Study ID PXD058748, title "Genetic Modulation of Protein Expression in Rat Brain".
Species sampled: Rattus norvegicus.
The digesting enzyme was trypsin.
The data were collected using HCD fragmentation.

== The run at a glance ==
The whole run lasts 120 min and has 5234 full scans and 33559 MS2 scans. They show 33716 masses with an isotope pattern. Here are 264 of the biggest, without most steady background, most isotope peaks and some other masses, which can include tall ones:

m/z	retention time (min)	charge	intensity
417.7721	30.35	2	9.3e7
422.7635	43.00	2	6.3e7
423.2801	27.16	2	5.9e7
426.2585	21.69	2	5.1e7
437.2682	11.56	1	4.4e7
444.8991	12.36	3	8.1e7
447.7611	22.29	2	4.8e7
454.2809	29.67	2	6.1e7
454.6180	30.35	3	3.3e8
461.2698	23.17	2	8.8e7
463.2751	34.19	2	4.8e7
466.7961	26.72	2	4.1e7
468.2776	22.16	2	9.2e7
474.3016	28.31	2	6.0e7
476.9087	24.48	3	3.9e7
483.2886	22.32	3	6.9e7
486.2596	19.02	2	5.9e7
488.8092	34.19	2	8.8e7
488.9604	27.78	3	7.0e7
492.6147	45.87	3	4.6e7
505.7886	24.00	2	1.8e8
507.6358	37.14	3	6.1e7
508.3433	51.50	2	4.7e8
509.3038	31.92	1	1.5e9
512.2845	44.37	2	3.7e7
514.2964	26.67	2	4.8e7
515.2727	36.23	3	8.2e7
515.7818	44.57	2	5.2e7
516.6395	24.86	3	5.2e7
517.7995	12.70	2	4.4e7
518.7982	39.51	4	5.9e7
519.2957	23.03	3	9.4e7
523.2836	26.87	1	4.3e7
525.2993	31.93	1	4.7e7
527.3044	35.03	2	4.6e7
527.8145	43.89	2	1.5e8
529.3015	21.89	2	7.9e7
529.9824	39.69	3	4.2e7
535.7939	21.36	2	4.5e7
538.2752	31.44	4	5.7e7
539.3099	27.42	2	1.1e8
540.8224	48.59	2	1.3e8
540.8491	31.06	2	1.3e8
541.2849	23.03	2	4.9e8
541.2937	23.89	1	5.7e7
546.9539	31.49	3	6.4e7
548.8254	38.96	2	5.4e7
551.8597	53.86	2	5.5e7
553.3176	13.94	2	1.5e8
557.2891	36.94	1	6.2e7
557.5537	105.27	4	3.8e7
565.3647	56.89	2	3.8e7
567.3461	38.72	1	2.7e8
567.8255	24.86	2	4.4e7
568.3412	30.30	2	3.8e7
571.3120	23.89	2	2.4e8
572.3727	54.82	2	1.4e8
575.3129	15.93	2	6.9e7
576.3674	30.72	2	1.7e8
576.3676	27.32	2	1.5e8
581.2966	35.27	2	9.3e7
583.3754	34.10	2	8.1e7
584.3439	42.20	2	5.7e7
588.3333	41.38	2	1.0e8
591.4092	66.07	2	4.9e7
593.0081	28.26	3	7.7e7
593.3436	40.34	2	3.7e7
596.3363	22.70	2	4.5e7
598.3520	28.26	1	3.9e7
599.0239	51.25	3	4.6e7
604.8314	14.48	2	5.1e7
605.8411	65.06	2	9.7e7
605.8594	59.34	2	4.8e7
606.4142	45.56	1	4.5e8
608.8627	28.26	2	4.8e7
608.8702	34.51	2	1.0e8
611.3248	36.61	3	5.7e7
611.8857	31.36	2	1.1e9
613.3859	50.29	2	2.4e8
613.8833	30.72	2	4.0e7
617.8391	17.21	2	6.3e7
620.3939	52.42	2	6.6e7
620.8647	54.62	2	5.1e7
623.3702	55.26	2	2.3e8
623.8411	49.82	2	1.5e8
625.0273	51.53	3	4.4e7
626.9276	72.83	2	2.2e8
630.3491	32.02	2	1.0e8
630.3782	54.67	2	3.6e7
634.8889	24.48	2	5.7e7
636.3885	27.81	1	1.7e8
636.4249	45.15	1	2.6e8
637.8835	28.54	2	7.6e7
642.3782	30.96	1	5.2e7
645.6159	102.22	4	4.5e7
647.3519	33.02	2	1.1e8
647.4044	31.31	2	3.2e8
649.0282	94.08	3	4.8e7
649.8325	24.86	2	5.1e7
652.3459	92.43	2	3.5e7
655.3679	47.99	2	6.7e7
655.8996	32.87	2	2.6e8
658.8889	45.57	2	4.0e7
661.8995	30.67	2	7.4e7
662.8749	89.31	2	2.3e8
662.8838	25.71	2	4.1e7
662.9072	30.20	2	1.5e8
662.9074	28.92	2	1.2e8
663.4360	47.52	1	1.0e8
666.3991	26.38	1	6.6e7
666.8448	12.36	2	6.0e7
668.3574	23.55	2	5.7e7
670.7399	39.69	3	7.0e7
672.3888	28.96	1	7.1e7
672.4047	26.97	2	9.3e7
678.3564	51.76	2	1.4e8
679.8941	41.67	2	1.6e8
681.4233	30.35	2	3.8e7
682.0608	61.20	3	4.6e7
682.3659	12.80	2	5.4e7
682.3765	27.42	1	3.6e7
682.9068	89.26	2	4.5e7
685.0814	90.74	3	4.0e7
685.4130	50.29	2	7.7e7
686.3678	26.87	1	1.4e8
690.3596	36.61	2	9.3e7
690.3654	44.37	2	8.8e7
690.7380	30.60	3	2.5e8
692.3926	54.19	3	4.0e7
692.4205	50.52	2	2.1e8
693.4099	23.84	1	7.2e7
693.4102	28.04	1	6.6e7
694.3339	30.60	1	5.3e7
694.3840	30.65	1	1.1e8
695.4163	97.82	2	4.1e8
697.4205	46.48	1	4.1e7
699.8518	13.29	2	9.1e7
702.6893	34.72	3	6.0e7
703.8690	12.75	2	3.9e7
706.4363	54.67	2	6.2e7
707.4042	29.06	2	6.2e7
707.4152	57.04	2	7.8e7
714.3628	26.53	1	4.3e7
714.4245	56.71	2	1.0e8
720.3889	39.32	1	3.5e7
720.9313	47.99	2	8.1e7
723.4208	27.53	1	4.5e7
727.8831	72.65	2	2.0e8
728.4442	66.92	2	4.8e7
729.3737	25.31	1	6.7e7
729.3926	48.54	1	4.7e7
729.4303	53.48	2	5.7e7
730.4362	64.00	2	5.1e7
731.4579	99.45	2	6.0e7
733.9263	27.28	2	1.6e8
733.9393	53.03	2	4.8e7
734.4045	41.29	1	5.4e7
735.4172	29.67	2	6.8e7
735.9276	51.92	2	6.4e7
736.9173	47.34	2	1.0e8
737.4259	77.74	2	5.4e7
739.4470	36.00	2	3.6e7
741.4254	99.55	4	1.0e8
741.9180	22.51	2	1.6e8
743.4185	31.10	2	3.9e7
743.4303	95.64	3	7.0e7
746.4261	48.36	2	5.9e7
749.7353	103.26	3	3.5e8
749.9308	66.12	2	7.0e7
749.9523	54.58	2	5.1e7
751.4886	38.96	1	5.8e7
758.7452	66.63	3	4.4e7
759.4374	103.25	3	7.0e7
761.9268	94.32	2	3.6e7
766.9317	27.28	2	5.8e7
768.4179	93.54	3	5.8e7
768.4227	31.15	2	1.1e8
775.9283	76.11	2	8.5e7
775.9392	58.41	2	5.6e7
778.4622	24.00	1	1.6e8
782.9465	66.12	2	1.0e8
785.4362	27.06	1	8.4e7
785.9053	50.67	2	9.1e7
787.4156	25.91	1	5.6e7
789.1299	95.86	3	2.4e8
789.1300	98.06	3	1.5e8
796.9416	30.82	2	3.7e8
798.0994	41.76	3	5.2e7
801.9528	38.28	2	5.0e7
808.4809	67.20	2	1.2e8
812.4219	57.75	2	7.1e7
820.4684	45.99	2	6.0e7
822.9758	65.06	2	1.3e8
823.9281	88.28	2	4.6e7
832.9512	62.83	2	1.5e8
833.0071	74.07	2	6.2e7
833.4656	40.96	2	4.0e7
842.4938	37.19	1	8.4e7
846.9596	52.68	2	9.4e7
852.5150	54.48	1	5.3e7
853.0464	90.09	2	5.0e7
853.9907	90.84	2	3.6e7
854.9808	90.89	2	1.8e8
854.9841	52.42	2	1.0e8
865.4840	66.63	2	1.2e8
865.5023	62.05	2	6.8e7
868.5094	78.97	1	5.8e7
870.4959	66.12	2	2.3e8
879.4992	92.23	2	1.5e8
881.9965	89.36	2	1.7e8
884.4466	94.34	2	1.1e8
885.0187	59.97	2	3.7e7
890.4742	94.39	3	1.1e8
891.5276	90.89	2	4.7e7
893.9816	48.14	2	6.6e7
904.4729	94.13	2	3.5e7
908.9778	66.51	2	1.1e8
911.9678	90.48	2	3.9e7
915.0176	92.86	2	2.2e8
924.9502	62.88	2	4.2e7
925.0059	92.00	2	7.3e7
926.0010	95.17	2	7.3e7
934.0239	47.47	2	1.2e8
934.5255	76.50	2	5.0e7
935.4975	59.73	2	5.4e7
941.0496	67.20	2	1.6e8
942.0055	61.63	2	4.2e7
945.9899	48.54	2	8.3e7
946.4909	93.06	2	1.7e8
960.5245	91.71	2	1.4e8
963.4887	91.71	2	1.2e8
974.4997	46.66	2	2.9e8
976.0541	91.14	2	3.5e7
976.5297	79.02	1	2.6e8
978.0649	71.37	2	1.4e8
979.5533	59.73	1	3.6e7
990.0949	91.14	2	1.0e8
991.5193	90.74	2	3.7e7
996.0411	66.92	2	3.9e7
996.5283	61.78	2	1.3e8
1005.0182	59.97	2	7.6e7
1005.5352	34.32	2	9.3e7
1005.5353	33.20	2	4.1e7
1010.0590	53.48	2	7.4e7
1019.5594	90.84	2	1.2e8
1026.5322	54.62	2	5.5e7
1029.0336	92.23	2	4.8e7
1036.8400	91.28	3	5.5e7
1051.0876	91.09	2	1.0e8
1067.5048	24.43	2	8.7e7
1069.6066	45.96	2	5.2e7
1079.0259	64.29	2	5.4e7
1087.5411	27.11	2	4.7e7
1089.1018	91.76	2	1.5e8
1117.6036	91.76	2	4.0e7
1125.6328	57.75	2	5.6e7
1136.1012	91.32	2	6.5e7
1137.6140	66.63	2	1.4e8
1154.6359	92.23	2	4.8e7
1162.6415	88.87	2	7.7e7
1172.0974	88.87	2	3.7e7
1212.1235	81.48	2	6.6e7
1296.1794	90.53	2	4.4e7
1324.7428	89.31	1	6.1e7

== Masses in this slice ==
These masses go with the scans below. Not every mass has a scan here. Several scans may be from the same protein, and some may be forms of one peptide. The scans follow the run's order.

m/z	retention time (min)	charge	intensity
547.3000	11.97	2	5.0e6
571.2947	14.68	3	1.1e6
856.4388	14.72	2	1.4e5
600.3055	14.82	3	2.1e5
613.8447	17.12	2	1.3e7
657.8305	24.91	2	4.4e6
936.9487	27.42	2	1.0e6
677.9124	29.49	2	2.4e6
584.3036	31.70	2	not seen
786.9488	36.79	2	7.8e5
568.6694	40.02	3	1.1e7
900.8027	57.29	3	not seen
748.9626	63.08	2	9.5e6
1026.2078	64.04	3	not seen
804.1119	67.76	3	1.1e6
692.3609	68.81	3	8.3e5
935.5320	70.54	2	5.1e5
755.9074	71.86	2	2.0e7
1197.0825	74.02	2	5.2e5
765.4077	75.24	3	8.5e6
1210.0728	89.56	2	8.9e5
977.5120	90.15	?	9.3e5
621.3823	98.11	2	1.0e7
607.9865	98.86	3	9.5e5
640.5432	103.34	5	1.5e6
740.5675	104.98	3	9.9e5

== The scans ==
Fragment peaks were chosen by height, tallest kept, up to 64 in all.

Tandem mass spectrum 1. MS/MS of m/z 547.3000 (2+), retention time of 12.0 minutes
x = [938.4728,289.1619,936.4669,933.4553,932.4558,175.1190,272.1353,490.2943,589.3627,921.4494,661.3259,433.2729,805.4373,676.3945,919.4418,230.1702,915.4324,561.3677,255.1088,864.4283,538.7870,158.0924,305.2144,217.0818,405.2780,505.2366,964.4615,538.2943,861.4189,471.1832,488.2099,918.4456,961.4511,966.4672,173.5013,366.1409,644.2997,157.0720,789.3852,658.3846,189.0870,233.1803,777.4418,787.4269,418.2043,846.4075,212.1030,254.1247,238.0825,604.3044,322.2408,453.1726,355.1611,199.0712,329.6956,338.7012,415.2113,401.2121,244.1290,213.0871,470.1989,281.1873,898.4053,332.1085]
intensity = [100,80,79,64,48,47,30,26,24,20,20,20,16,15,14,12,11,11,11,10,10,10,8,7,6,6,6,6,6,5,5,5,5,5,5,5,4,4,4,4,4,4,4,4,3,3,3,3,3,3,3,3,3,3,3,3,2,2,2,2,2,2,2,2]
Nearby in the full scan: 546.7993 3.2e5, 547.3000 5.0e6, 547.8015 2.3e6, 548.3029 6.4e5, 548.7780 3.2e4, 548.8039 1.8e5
Assignment: (tmtpro)-QGVSENR
Confidence: firm, 99%
Also possible: none found
Fragment annotation: y1-NH3 (158.0924), y1 (175.1190), SE-CO internal (189.0870), SE-H2O internal (199.0712), SE internal (217.0818), GVS internal (244.1290), y2-NH3 (272.1353), y2 (289.1619), whole tag (305.2144), a1 (405.2780), y3 (418.2043), b1 (433.2729), y4-NH3 (488.2099), b2 (490.2943), y4 (505.2366), p-H2O^2+ (538.2943), p-NH3^2+ (538.7870), a3 (561.3677), b3 (589.3627), y5 (604.3044), y6-NH3 (644.2997), b4-H2O (658.3846), y6 (661.3259), b4 (676.3945), a5 (777.4418), b5-H2O (787.4269), b5 (805.4373)

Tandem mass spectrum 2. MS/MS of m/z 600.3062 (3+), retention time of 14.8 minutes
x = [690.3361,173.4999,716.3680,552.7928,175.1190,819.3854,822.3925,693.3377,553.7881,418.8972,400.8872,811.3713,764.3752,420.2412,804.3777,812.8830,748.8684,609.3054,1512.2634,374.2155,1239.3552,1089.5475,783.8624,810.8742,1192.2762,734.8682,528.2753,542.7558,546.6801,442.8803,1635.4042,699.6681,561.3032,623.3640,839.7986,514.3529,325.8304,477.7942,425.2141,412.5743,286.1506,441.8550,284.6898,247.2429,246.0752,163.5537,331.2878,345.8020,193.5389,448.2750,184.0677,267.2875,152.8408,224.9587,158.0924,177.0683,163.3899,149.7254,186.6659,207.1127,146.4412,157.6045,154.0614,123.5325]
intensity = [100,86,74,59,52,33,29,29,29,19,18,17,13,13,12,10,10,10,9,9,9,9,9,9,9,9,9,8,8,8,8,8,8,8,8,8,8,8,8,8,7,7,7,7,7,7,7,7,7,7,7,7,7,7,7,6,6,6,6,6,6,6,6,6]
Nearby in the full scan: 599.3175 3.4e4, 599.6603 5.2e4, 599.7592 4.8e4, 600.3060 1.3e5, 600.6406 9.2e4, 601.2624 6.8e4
Assignment: (tmtpro)-DGSEAYRPGSTAQR
Confidence: firm, 98%
Also possible: none found
Fragment annotation: y1-NH3 (158.0924), y1 (175.1190), y2-NH3 (286.1506), y3 (374.2155), b1 (420.2412), y10^2+ (553.7881), y11-H2O^2+ (609.3054), y13^2+ (690.3361), b4 (693.3377), y7 (716.3680), b12^2+ (748.8684), b5 (764.3752), b13-NH3^2+ (804.3777), y10-NH3 (1089.5475)

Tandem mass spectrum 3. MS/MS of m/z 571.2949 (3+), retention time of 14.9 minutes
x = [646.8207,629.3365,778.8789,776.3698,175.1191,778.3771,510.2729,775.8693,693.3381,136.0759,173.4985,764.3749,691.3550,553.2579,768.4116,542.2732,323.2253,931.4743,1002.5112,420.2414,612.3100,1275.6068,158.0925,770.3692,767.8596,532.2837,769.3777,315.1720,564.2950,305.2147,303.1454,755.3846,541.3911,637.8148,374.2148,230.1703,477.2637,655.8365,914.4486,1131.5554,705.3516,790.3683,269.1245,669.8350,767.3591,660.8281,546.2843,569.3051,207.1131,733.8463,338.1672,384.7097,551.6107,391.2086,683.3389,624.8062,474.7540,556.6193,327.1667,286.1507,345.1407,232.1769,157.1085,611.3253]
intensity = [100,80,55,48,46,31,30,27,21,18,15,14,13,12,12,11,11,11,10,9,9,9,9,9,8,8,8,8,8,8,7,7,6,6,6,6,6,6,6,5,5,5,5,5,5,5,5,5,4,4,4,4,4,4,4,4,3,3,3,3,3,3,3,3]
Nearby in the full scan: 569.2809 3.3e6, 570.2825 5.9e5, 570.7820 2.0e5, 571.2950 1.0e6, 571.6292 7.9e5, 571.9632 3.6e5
Assignment: (tmtpro)-DGSEAYRPGTAQR
Confidence: firm, 99%
Also possible: none found
Fragment annotation: imm Y (136.0759), y1-H2O (157.1085), y1-NH3 (158.0925), y1 (175.1191), y2-NH3 (286.1507), whole tag (305.2147), y6^2+ (315.1720), PGTA internal (327.1667), GSEA internal (345.1407), y3 (374.2148), y7-NH3^2+ (384.7097), AYR internal (391.2086), b1 (420.2414), y8^2+ (474.7540), b2 (477.2637), y9^2+ (510.2729), y5 (532.2837), b7^2+ (542.2732), b3-H2O (546.2843), b3 (564.2950), y6-H2O (611.3253), y6-NH3 (612.3100), y6 (629.3365), y12-H2O^2+ (637.8148), y12^2+ (646.8207), b10-H2O^2+ (660.8281), b10^2+ (669.8350), b4 (693.3381), b11^2+ (705.3516), b5 (764.3749), y7-NH3 (768.4116), b12^2+ (769.3777), y8-NH3 (931.4743), y9-NH3 (1002.5112), y10-NH3 (1131.5554), y12-NH3 (1275.6068)

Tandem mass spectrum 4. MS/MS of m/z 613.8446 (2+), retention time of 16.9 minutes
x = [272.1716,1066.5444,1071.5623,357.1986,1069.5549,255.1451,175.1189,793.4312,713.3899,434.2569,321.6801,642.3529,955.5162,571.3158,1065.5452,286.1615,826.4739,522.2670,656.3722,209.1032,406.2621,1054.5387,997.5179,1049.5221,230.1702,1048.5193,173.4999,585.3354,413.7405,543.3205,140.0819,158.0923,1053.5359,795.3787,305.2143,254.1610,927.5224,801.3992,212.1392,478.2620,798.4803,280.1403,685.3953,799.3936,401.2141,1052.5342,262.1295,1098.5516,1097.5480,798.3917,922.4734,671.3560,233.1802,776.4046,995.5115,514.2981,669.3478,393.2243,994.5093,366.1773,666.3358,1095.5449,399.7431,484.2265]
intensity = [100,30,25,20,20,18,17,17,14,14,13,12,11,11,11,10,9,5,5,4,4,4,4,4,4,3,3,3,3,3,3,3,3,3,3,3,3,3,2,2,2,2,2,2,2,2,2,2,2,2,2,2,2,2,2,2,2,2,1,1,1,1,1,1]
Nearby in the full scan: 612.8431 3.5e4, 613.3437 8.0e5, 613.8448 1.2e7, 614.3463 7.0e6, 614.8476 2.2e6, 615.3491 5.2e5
Assignment: (tmtpro)-EHAALEPR
Confidence: firm, 99%
Also possible: none found
Fragment annotation: y1-NH3 (158.0923), y1 (175.1189), HA internal (209.1032), y2-H2O (254.1610), y2-NH3 (255.1451), y2 (272.1716), HAA internal (280.1403), whole tag (305.2143), b4^2+ (357.1986), HAAL internal (393.2243), y3 (401.2141), a1 (406.2621), b5^2+ (413.7405), b1 (434.2569), b6^2+ (478.2620), y4 (514.2981), a2 (543.3205), b2 (571.3158), y5 (585.3354), b3 (642.3529), y6 (656.3722), a4 (685.3953), b4 (713.3899), y7-NH3 (776.4046), y7 (793.4312), a5 (798.4803), b5 (826.4739), a6 (927.5224), b6 (955.5162)

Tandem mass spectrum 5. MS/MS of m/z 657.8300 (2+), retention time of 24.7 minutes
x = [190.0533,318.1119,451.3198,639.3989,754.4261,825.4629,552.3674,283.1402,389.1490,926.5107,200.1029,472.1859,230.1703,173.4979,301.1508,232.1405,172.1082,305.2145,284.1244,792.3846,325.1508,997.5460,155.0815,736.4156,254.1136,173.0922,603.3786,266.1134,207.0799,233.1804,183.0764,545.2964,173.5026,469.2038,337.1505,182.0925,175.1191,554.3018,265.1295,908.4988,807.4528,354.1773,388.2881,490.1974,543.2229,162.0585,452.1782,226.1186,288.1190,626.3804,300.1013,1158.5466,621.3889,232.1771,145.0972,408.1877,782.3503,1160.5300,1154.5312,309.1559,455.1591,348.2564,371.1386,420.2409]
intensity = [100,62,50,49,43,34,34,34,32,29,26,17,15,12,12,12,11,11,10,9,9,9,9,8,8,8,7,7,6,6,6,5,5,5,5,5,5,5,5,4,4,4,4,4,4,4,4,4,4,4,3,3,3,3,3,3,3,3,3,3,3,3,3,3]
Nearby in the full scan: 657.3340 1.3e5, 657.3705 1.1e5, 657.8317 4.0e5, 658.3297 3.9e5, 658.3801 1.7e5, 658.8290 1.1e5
Assignment: (ac)-M(ox)QATADSTK(tmtpro)
Confidence: firm, 99%
Also possible: none found
Fragment annotation: AT-CO internal (145.0972), AT-H2O internal (155.0815), a1 (162.0585), QA-CO internal (172.1082), AT internal (173.0922), b1 (190.0533), QA internal (200.1029), b2-CH4SO (254.1136), QAT-H2O internal (283.1402), TAD internal (288.1190), b2-H2O (300.1013), QAT internal (301.1508), whole tag (305.2145), b2 (318.1119), b3-CH4SO (325.1508), b3-H2O (371.1386), b3 (389.1490), y1 (451.3198), b4-H2O (472.1859), b4 (490.1974), b5-H2O (543.2229), y2 (552.3674), y8-H2O^2+ (554.3018), y3-H2O (621.3889), y3 (639.3989), y4-H2O (736.4156), y4 (754.4261), y5-H2O (807.4528), y5 (825.4629), y6-H2O (908.4988), y6 (926.5107), y7 (997.5460)

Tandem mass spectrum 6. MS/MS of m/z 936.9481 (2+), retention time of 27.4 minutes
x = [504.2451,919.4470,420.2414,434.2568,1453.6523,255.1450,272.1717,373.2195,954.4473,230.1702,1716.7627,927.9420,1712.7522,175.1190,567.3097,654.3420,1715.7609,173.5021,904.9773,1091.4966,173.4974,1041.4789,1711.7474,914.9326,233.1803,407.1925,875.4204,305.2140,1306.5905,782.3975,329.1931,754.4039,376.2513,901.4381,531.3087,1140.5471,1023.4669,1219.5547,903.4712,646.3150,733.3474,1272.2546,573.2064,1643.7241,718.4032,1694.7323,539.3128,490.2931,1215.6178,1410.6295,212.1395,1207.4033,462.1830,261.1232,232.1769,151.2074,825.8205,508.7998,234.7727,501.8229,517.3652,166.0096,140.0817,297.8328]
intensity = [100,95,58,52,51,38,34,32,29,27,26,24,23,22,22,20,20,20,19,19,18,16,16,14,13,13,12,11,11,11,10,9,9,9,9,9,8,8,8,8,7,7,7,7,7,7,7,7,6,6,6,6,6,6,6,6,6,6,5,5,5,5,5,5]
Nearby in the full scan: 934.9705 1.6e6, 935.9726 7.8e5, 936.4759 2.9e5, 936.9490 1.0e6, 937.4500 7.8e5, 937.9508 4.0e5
Assignment: (tmtpro)-DFSQGDSVSSGETPR
Confidence: firm, 99%
Also possible: none found
Fragment annotation: y1 (175.1190), y2-NH3 (255.1450), y2 (272.1717), whole tag (305.2140), y3 (373.2195), b1 (420.2414), a2 (539.3128), b2 (567.3097), y6 (646.3150), b3 (654.3420), y7 (733.3474), a4 (754.4039), b4 (782.3975), y9-H2O (901.4381), y9 (919.4470), p-H2O^2+ (927.9420), b6 (954.4473), b7-H2O (1023.4669), b7 (1041.4789), y11 (1091.4966), b8 (1140.5471), y12 (1219.5547), y13 (1306.5905), y14 (1453.6523)

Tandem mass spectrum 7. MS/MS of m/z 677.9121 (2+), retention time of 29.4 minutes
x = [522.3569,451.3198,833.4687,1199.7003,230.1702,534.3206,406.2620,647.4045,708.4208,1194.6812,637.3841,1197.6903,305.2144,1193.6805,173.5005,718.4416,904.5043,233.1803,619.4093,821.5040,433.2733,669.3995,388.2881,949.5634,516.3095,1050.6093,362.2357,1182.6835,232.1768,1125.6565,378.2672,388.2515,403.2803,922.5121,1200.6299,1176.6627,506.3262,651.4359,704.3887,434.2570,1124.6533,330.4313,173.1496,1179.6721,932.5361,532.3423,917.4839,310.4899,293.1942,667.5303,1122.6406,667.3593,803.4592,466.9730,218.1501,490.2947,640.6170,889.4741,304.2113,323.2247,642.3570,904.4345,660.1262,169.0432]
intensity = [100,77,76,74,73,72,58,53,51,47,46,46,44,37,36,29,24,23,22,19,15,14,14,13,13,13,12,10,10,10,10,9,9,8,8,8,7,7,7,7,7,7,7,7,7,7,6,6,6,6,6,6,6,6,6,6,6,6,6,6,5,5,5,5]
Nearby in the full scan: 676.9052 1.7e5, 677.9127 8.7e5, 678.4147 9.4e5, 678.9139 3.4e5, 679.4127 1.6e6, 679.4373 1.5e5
Assignment: (tmtpro)-TQIADAK(tmtpro)
Confidence: firm, 99%
Also possible: none found
Fragment annotation: whole tag (305.2144), a1 (378.2672), b1 (406.2620), y1 (451.3198), a2 (506.3262), b2-H2O (516.3095), y2 (522.3569), b2 (534.3206), a3 (619.4093), y3 (637.3841), b3 (647.4045), p-NH3^2+ (669.3995), y4 (708.4208), b4 (718.4416), y5 (821.5040), b5 (833.4687), b6 (904.5043), y6-NH3 (932.5361), y6 (949.5634)

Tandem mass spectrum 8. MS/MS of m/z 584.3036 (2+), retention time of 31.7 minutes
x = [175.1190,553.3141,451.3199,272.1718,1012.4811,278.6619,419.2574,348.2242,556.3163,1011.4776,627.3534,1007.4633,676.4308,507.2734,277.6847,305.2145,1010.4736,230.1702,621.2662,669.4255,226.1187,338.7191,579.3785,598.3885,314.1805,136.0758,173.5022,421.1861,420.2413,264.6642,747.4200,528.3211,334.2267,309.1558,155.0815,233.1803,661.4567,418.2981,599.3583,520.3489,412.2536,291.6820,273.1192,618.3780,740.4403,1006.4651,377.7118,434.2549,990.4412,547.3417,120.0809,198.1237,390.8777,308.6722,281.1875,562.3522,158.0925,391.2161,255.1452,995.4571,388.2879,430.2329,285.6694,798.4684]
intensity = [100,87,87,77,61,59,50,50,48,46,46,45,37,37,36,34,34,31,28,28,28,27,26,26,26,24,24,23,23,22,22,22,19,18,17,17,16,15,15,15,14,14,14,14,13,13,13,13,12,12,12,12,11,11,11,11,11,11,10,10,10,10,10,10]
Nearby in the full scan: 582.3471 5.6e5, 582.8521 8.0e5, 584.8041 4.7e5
Assignment: (tmtpro)-LEAEMDR
Confidence: good, 85%
Also possible: none found
Fragment annotation: y1-NH3 (158.0925), y1 (175.1190), y2-NH3 (273.1192), whole tag (305.2145), b1 (418.2981), y3 (421.1861), b2 (547.3417), b3 (618.3780), y5 (621.2662), b4 (747.4200)

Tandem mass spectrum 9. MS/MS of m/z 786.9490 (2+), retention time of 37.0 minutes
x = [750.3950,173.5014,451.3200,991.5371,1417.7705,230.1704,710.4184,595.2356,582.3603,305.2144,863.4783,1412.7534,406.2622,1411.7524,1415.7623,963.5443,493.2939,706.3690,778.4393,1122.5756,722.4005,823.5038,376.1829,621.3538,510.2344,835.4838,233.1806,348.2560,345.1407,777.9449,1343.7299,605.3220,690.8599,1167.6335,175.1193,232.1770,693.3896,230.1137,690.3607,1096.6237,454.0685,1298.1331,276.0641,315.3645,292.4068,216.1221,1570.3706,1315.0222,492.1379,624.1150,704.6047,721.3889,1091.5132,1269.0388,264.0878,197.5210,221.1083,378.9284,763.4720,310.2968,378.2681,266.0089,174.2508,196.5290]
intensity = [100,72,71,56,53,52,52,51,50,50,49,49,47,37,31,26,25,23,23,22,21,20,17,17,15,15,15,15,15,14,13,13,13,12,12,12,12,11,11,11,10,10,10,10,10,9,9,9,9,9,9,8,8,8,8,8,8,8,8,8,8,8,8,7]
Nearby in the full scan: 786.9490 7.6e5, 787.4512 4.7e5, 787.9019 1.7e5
Assignment: (tmtpro)-TSQEIQMK(tmtpro)
Confidence: tentative, 50%
Also possible: (tmtpro)-TSQELQMK(tmtpro) - tentative, 50%
Fragment annotation (top candidate): whole tag (305.2144), SQE internal (345.1407), a1 (378.2681), b1 (406.2622), y1 (451.3200), b2 (493.2939), y2 (582.3603), b3 (621.3538), y3-NH3 (693.3896), y3 (710.4184), a4 (722.4005), b4 (750.3950), p-H2O^2+ (777.9449), p-NH3^2+ (778.4393), y4 (823.5038), a5 (835.4838), b5 (863.4783), a6 (963.5443), b6 (991.5371), b7 (1122.5756), y7 (1167.6335)

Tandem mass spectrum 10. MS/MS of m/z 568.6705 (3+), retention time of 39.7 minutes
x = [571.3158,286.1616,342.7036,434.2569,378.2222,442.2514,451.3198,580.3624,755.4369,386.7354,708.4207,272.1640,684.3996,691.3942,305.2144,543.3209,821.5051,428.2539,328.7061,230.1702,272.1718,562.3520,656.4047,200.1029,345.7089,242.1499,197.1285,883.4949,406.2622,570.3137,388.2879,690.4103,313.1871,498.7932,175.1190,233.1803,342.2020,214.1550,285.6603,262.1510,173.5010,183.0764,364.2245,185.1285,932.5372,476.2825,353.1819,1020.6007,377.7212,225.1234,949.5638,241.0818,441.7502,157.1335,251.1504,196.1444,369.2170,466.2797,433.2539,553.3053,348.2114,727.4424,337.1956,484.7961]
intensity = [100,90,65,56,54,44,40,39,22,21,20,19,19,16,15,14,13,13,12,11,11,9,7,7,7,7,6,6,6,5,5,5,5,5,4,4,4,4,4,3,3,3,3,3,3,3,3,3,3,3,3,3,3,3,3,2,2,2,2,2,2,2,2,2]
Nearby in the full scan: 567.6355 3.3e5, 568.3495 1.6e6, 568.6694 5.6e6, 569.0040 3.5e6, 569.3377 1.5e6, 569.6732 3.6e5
Assignment: (tmtpro)-EHLAQLQEK(tmtpro)
Confidence: firm, 99%
Also possible: none found
Fragment annotation: LA-CO internal (157.1335), LA internal (185.1285), AQ internal (200.1029), QL-CO internal (214.1550), QL internal (242.1499), HL internal (251.1504), b2^2+ (286.1616), whole tag (305.2144), LAQ internal (313.1871), b3^2+ (342.7036), y3-H2O^2+ (345.7089), b4-H2O^2+ (369.2170), b4^2+ (378.2222), a1 (406.2622), b1 (434.2569), b5^2+ (442.2514), y1 (451.3198), y5-H2O^2+ (466.2797), b6^2+ (498.7932), a2 (543.3209), b2-H2O (553.3053), y2-H2O (562.3520), b2 (571.3158), y2 (580.3624), a3 (656.4047), b3 (684.3996), y3-H2O (690.4103), y3-NH3 (691.3942), y3 (708.4207), a4 (727.4424), b4 (755.4369), y4 (821.5051), b5 (883.4949), y5-NH3 (932.5372), y5 (949.5638), y6 (1020.6007)

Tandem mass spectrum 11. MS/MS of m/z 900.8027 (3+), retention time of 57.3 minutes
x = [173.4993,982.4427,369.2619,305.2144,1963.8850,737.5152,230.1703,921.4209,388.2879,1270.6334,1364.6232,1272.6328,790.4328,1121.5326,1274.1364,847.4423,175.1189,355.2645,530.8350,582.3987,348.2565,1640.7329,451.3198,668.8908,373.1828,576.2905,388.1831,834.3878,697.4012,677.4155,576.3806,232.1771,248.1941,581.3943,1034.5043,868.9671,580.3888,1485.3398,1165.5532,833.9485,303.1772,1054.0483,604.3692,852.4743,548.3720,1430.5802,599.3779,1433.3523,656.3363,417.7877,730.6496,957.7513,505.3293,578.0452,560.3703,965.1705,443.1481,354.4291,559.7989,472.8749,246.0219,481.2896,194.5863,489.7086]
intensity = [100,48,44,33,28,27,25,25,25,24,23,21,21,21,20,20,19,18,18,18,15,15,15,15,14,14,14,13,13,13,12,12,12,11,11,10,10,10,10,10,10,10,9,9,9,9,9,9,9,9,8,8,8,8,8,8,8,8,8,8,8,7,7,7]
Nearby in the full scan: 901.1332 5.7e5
Assignment: (tmtpro)-K(tmtpro)PPEFEGGESLSSGNLC(cam)QR
Confidence: firm, 99%
Also possible: none found
Fragment annotation: y1 (175.1189), y2 (303.1772), whole tag (305.2144), b1^2+ (369.2619), b2^2+ (417.7877), b4^2+ (530.8350), y4 (576.2905), b5^2+ (604.3692), b6^2+ (668.8908), b7^2+ (697.4012), b1 (737.5152), b9^2+ (790.4328), b10^2+ (833.9485), y7 (834.3878), y8 (921.4209), y18^2+ (982.4427), y9 (1034.5043), b15-H2O^2+ (1054.0483), y10 (1121.5326), y13 (1364.6232), y15 (1640.7329), y18 (1963.8850)

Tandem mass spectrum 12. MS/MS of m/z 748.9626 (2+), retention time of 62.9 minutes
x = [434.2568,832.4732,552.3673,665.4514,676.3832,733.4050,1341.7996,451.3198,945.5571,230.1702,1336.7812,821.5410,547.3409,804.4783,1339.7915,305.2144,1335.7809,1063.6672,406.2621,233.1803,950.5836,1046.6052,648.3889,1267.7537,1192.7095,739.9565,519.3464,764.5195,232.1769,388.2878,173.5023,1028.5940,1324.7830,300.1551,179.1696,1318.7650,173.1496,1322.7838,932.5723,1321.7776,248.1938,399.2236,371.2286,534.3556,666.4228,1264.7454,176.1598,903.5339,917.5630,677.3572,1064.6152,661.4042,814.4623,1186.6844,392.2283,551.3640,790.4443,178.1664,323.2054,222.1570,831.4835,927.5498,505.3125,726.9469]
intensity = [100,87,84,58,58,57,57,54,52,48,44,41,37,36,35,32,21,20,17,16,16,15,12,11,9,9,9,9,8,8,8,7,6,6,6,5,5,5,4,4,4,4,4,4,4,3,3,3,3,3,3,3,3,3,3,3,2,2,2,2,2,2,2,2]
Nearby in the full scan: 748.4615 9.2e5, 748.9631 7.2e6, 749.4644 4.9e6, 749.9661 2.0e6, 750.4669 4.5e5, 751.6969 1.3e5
Assignment: (tmtpro)-ELEGVITK(tmtpro)
Confidence: firm, 99%
Also possible: none found
Fragment annotation: LEG internal (300.1551), whole tag (305.2144), GVIT internal (371.2286), LEGV internal (399.2236), a1 (406.2621), b1 (434.2568), y1 (451.3198), a2 (519.3464), y2-H2O (534.3556), b2 (547.3409), y2 (552.3673), a3 (648.3889), y3 (665.4514), b3 (676.3832), b4 (733.4050), p-H2O^2+ (739.9565), y4 (764.5195), a5 (804.4783), b5-H2O (814.4623), y5 (821.5410), b5 (832.4732), a6 (917.5630), b6-H2O (927.5498), y6-H2O (932.5723), b6 (945.5571), y6 (950.5836), b7-H2O (1028.5940), b7 (1046.6052), y7 (1063.6672)

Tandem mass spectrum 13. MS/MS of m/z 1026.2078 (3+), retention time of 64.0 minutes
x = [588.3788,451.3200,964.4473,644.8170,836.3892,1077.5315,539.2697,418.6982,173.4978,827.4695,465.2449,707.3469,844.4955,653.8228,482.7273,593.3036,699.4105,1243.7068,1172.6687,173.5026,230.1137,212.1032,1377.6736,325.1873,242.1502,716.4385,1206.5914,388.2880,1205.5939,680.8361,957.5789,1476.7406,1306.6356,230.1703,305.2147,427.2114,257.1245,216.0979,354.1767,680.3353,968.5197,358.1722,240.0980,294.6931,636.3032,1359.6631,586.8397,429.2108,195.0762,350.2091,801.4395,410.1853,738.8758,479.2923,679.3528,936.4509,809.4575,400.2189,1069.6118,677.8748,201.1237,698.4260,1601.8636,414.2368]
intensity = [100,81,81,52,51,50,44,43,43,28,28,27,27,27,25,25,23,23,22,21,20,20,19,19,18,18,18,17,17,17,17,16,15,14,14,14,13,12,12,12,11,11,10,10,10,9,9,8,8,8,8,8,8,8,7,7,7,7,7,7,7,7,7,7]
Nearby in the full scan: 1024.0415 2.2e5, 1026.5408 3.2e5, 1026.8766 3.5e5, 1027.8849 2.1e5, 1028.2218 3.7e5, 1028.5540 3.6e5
Assignment: (tmtpro)-C(cam)QNEQLQTAVTQQASQIQQHK(tmtpro)
Confidence: firm, 99%
Also possible: none found
Fragment annotation: VT internal (201.1237), QT-H2O internal (212.1032), SQ internal (216.0979), QT internal (230.1137), QL internal (242.1502), QQ internal (257.1245), y2^2+ (294.6931), whole tag (305.2147), y3-NH3^2+ (350.2091), TQQ internal (358.1722), QTAV internal (400.2189), y4-NH3^2+ (414.2368), TQQA internal (429.2108), y1 (451.3200), b1 (465.2449), y5^2+ (479.2923), y7^2+ (586.8397), y2 (588.3788), b2 (593.3036), y9-NH3^2+ (677.8748), a3 (679.3528), y3-H2O (698.4260), y3-NH3 (699.4105), b3 (707.3469), y3 (716.4385), y4-NH3 (827.4695), b4 (836.3892), y4 (844.4955), a5 (936.4509), y5 (957.5789), b5 (964.4473), b6 (1077.5315), y7 (1172.6687), b7 (1205.5939), b7 M+1 (1206.5914), y8 (1243.7068), b8 (1306.6356), b9-H2O (1359.6631), b9 (1377.6736), b10 (1476.7406)

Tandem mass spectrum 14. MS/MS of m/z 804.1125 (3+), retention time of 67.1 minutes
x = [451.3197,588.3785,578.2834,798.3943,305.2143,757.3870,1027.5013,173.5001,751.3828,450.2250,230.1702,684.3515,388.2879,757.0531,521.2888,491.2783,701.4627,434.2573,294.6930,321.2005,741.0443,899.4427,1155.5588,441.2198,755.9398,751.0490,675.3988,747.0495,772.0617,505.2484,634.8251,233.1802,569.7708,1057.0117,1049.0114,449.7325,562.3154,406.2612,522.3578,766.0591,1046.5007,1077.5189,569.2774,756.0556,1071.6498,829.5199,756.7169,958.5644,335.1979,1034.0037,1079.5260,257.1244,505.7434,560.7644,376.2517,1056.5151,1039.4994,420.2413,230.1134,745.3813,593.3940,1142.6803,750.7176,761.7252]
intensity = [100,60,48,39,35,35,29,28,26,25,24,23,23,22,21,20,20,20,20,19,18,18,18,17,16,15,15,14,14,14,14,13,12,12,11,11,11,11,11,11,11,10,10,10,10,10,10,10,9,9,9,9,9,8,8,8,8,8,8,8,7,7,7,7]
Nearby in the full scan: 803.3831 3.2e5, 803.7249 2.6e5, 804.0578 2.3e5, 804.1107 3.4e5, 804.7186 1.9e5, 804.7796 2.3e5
Assignment: (tmtpro)-ESYNTQQLALEQLHK(tmtpro)
Confidence: firm, 99%
Also possible: none found
Fragment annotation: y2^2+ (294.6930), whole tag (305.2143), a1 (406.2612), b1 (434.2573), y1 (451.3197), b2 (521.2888), y2 (588.3785), b3 (684.3515), y3 (701.4627), b4 (798.3943), y4 (829.5199), b5 (899.4427), y5 (958.5644), b6 (1027.5013), y6 (1071.6498), y7 (1142.6803), b7 (1155.5588)

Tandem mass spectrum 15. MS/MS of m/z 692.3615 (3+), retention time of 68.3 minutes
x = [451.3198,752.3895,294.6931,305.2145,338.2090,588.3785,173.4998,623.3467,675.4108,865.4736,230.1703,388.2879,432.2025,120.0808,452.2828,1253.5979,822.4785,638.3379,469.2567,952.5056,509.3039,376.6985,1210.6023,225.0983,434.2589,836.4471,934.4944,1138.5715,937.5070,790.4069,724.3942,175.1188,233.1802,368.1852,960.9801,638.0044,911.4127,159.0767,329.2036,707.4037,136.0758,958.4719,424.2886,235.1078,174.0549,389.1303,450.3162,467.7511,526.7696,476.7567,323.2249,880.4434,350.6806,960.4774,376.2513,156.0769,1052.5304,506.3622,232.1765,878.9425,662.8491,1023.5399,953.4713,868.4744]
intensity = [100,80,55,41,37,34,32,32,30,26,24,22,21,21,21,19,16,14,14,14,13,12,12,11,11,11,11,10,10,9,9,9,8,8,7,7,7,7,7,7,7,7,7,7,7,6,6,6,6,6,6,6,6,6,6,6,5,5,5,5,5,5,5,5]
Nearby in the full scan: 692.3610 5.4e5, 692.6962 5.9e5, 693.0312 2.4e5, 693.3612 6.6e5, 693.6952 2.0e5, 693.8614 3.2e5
Assignment: (tmtpro)-FGNELSADDFSHK(tmtpro)
Confidence: firm, 99%
Also possible: none found
Fragment annotation: imm F (120.0808), SA internal (159.0767), SH internal (225.0983), FS internal (235.1078), y2^2+ (294.6931), whole tag (305.2145), y3-H2O^2+ (329.2036), y3^2+ (338.2090), SADD internal (389.1303), a1 (424.2886), y1 (451.3198), b1 (452.2828), y5^2+ (469.2567), b2 (509.3039), y6^2+ (526.7696), y2 (588.3785), b3 (623.3467), y3 (675.4108), a4 (724.3942), b4 (752.3895), y4 (822.4785), b5 (865.4736), b6-H2O (934.4944), y5 (937.5070), b6 (952.5056), b7 (1023.5399), y6 (1052.5304), b8 (1138.5715), y8 (1210.6023), b9 (1253.5979)

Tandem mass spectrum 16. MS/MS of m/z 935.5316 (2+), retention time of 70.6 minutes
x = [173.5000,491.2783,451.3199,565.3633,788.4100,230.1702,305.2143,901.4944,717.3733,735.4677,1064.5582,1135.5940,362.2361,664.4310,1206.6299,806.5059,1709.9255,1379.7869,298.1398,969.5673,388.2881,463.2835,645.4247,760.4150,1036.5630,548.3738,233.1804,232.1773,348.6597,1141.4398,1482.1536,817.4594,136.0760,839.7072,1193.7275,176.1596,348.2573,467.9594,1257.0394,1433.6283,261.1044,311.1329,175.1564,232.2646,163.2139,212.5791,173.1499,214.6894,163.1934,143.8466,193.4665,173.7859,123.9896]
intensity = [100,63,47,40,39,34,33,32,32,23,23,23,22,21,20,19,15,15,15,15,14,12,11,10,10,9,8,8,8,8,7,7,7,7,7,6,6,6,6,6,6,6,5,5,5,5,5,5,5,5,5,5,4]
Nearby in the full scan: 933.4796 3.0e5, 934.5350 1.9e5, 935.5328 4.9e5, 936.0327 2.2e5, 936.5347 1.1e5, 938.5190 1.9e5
Assignment: (tmtpro)-GEPEALYAAVNK(tmtpro)
Confidence: firm, 99%
Also possible: none found
Fragment annotation: imm Y (136.0760), PEA internal (298.1398), whole tag (305.2143), b1 (362.2361), y1 (451.3199), a2 (463.2835), b2 (491.2783), y2 (565.3633), y3 (664.4310), b4 (717.3733), y4 (735.4677), a5 (760.4150), b5 (788.4100), y5 (806.5059), b6 (901.4944), y6 (969.5673), a7 (1036.5630), b7 (1064.5582), b8 (1135.5940), b9 (1206.6299), y10 (1379.7869)

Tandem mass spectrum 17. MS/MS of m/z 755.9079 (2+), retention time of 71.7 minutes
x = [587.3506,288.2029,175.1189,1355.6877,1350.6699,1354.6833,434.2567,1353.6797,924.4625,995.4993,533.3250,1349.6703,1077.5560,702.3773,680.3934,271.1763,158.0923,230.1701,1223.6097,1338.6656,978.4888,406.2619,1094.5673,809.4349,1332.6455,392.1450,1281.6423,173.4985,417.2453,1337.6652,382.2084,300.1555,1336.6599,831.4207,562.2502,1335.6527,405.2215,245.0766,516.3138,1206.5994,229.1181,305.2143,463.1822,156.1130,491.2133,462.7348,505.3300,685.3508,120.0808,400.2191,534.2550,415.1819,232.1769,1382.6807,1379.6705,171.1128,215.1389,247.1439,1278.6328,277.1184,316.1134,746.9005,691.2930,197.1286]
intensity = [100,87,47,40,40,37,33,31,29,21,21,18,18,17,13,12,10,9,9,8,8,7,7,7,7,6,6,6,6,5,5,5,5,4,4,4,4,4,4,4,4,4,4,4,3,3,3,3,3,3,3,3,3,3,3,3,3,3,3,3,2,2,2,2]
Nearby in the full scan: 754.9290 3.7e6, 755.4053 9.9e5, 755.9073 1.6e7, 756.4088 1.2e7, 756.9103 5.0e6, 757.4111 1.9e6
Assignment: (tmtpro)-EVFEDAVEIR
Confidence: firm, 99%
Also possible: none found
Fragment annotation: imm F (120.0808), y1-NH3 (158.0923), AV internal (171.1128), y1 (175.1189), VE internal (229.1181), ED internal (245.0766), VF internal (247.1439), y2-NH3 (271.1763), FE internal (277.1184), y2 (288.2029), AVE internal (300.1555), whole tag (305.2143), EDA internal (316.1134), FED internal (392.1450), y3-NH3 (400.2191), a1 (406.2619), EDAV internal (415.1819), y3 (417.2453), b1 (434.2567), FEDA internal (463.1822), VFED internal (491.2133), a2 (505.3300), y4 (516.3138), b2 (533.3250), y5 (587.3506), b3 (680.3934), y6-NH3 (685.3508), y6 (702.3773), p-H2O^2+ (746.9005), b4 (809.4349), y7 (831.4207), b5 (924.4625), y8 (978.4888), b6 (995.4993), y9 (1077.5560), b7 (1094.5673), b8 (1223.6097)

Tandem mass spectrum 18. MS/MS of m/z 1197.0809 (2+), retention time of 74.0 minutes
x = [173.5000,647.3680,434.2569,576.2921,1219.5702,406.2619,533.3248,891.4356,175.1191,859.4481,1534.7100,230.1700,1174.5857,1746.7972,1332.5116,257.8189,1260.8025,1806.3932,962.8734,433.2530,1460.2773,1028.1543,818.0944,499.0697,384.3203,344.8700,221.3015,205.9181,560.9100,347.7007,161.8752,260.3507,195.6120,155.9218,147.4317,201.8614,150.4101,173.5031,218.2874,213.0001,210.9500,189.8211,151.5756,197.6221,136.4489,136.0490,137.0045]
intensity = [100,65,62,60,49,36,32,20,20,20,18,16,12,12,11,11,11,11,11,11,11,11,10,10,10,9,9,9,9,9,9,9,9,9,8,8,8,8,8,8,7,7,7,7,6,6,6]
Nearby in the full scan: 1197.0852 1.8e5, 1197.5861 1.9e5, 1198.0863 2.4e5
Assignment: (tmtpro)-EVNPDLSDAQELSDC(cam)LQR
Confidence: good, 90%
Also possible: none found
Fragment annotation: y1 (175.1191), a1 (406.2619), b1 (434.2569), b2 (533.3248), y4 (576.2921), b3 (647.3680), b5 (859.4481), y7 (891.4356), b8 (1174.5857), y10 (1219.5702), y13 (1534.7100), y15 (1746.7972)

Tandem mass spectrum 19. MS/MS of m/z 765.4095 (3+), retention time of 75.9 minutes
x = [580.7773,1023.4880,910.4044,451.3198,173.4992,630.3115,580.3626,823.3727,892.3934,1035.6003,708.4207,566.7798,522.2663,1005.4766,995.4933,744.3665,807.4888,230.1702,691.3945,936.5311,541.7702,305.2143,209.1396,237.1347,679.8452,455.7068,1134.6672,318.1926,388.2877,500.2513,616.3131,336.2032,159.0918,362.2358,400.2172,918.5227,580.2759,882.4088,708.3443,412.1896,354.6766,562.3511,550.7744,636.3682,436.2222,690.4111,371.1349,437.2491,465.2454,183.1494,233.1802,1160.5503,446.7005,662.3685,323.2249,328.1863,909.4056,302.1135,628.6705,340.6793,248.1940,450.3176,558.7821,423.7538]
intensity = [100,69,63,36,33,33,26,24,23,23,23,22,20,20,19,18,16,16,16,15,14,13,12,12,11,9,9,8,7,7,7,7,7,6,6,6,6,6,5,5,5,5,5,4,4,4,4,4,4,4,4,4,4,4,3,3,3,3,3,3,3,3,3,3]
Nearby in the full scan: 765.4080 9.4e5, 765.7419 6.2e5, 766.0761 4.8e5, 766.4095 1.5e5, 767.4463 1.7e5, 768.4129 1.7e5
Assignment: (tmtpro)-GC(cam)WDSIHVVEVQEK(tmtpro)
Confidence: firm, 99%
Also possible: none found
Fragment annotation: imm W (159.0918), HV-CO internal (209.1396), HV internal (237.1347), WD internal (302.1135), whole tag (305.2143), VVE internal (328.1863), HVV internal (336.2032), b1 (362.2358), SIHV internal (437.2491), y1 (451.3198), HVVE internal (465.2454), b2 (522.2663), y2-H2O (562.3511), y2 (580.3626), b7^2+ (580.7773), b8^2+ (630.3115), y8^2+ (636.3682), b9^2+ (679.8452), y3-H2O (690.4111), y3-NH3 (691.3945), b3 (708.3443), y3 (708.4207), b10^2+ (744.3665), y4 (807.4888), b4 (823.3727), a5 (882.4088), b5-H2O (892.3934), b5 (910.4044), y5-H2O (918.5227), y5 (936.5311), a6 (995.4933), b6-H2O (1005.4766), b6 (1023.4880), y6 (1035.6003), y7 (1134.6672), b7 (1160.5503)

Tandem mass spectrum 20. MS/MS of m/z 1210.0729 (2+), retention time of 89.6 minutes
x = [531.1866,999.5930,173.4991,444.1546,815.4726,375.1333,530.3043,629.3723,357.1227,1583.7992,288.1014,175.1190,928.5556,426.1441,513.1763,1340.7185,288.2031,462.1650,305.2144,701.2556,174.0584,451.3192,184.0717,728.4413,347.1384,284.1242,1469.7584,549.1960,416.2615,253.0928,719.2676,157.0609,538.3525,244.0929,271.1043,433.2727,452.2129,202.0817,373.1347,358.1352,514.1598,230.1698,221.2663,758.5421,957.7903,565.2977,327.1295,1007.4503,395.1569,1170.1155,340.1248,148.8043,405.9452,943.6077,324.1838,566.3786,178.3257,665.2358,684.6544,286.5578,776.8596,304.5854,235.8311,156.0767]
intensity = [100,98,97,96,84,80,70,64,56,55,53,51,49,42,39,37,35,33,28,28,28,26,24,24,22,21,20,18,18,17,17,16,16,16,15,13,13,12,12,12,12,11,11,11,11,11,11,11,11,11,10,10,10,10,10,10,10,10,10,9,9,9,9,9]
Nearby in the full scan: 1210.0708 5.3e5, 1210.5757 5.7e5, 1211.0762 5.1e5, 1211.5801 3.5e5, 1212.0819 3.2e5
Assignment: (ac)-MNSSSSTVNEEPDALSVVNQLR
Confidence: firm, 99%
Also possible: none found
Fragment annotation: b1 (174.0584), y1 (175.1190), NS-H2O internal (184.0717), NS internal (202.0817), NE internal (244.0929), PDA internal (284.1242), b2 (288.1014), y2 (288.2031), a3 (347.1384), b3-H2O (357.1227), NEE internal (373.1347), b3 (375.1333), y3 (416.2615), b4-H2O (444.1546), b4 (462.1650), y4 (530.3043), b5-H2O (531.1866), b5 (549.1960), y5 (629.3723), b7-H2O (719.2676), y6 (728.4413), y7 (815.4726), y8 (928.5556), y9 (999.5930), y12 (1340.7185), y13 (1469.7584), y14 (1583.7992)

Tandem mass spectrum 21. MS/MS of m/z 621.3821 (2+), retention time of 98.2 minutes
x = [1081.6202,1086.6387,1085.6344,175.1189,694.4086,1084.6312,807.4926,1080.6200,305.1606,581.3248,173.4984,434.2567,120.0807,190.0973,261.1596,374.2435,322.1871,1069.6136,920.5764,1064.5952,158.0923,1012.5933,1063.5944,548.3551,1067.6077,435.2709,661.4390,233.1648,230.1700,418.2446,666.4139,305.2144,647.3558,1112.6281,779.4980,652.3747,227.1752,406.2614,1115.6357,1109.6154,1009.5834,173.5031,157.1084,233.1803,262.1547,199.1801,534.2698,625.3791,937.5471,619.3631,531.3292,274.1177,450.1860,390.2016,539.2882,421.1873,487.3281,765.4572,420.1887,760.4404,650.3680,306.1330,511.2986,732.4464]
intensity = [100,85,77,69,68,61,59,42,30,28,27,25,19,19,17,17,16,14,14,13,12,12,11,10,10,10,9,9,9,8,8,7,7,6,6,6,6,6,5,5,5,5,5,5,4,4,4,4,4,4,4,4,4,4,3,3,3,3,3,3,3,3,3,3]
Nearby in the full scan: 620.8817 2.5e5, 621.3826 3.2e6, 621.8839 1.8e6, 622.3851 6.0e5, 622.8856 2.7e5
Assignment: (tmtpro)-EFLLIFR
Confidence: firm, 99%
Also possible: none found
Fragment annotation: imm F (120.0807), y1-H2O (157.1084), y1-NH3 (158.0923), y1 (175.1189), y2-NH3 (305.1606), whole tag (305.2144), y2 (322.1871), FLL internal (374.2435), a1 (406.2614), y3-NH3 (418.2446), b1 (434.2567), y3 (435.2709), FLLI internal (487.3281), y4-NH3 (531.3292), y4 (548.3551), b2 (581.3248), y5 (661.4390), a3 (666.4139), b3 (694.4086), a4 (779.4980), b4 (807.4926), b5 (920.5764)

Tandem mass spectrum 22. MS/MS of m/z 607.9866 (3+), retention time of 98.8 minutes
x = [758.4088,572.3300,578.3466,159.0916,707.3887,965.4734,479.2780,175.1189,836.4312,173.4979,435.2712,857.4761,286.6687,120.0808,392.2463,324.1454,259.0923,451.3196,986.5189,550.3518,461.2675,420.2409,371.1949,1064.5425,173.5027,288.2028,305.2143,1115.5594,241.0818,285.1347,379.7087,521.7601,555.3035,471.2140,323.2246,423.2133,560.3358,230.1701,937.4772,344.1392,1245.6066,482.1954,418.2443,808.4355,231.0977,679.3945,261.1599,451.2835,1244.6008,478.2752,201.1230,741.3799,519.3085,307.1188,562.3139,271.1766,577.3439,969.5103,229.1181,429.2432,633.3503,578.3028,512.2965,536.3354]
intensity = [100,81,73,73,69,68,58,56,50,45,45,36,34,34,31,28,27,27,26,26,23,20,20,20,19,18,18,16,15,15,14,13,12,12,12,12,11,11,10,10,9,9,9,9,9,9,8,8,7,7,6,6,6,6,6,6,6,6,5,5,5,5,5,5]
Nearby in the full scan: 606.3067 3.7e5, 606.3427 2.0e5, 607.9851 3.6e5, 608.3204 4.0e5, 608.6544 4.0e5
Assignment: (tmtpro)-ESSVEEVWHFLR
Confidence: good, 95%
Also possible: none found
Fragment annotation: imm F (120.0808), imm W (159.0916), y1 (175.1189), VE-CO internal (201.1230), VE internal (229.1181), EE-CO internal (231.0977), EE-H2O internal (241.0818), EE internal (259.0923), FL internal (261.1599), y2-NH3 (271.1766), HF internal (285.1347), y4^2+ (286.6687), y2 (288.2028), whole tag (305.2143), WH internal (324.1454), y5-NH3^2+ (371.1949), y5^2+ (379.7087), y3-NH3 (418.2443), VWH internal (423.2133), y6^2+ (429.2432), y3 (435.2712), WHF internal (471.2140), y4-NH3 (555.3035), y4 (572.3300), a4 (679.3945), b4 (707.3887), y5-NH3 (741.3799), y5 (758.4088), a5 (808.4355), b5 (836.4312), y6 (857.4761), a6 (937.4772), b6 (965.4734), y7 (986.5189), b7 (1064.5425), y8 (1115.5594)

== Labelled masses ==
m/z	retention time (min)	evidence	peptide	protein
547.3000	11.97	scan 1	(tmtpro)-QGVSENR	Atp2b4
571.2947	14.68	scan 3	(tmtpro)-DGSEAYRPGTAQR	Mark1
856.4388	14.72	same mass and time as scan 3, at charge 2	(tmtpro)-DGSEAYRPGTAQR	Mark1
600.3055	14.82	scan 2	(tmtpro)-DGSEAYRPGSTAQR	a variant or close relative of Mark1
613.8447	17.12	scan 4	(tmtpro)-EHAALEPR	Aco2
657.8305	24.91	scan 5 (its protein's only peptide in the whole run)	(ac)-M(ox)QATADSTK(tmtpro)	Rtn1 (rests on one peptide)
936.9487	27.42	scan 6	(tmtpro)-DFSQGDSVSSGETPR	Rpap3
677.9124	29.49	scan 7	(tmtpro)-TQIADAK(tmtpro)	Itih2
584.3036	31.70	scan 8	(tmtpro)-LEAEMDR	Plcb4
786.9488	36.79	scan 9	(tmtpro)-TSQEIQMK(tmtpro) (I or L uncertain)	Pik3r2 (or a close relative)
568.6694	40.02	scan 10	(tmtpro)-EHLAQLQEK(tmtpro)	Phyhip
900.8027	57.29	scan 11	(tmtpro)-K(tmtpro)PPEFEGGESLSSGNLC(cam)QR	Mark1
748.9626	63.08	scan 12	(tmtpro)-ELEGVITK(tmtpro)	Uso1
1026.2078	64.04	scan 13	(tmtpro)-C(cam)QNEQLQTAVTQQASQIQQHK(tmtpro)	Uso1
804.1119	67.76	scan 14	(tmtpro)-ESYNTQQLALEQLHK(tmtpro)	Itsn2
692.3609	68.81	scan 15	(tmtpro)-FGNELSADDFSHK(tmtpro)	Plcb4
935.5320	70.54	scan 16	(tmtpro)-GEPEALYAAVNK(tmtpro)	Itsn2
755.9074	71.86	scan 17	(tmtpro)-EVFEDAVEIR	Ncl
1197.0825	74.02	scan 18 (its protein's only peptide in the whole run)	(tmtpro)-EVNPDLSDAQELSDC(cam)LQR	Clcc1 (rests on one peptide)
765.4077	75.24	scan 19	(tmtpro)-GC(cam)WDSIHVVEVQEK(tmtpro)	Capzb
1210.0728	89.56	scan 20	(ac)-MNSSSSTVNEEPDALSVVNQLR	Armc1
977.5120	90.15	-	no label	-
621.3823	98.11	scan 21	(tmtpro)-EFLLIFR	Efhd2
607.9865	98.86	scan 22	(tmtpro)-ESSVEEVWHFLR	Ppa2
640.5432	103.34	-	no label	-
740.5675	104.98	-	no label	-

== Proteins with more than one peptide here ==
- Scans 2, 3 and 11: 3 peptides of Serine/threonine-protein kinase MARK1 (Mark1, O08678) or of its close relatives.
- Scans 8 and 15: 2 peptides of 1-phosphatidylinositol 4,5-bisphosphate phosphodiesterase beta-4 (Plcb4, Q9QW07). These scans cover residues 516-528 and 1163-1169 of its 1175 residues.
- Scans 12 and 13: 2 peptides of General vesicular transport factor p115 (Uso1, P41542). These scans cover residues 619-626 and 678-698 of its 959 residues.
- Scans 14 and 16: 2 peptides of Intersectin 2 (Itsn2, A0A8I6A8K6). These scans cover residues 686-700 and 981-992 of its 1716 residues.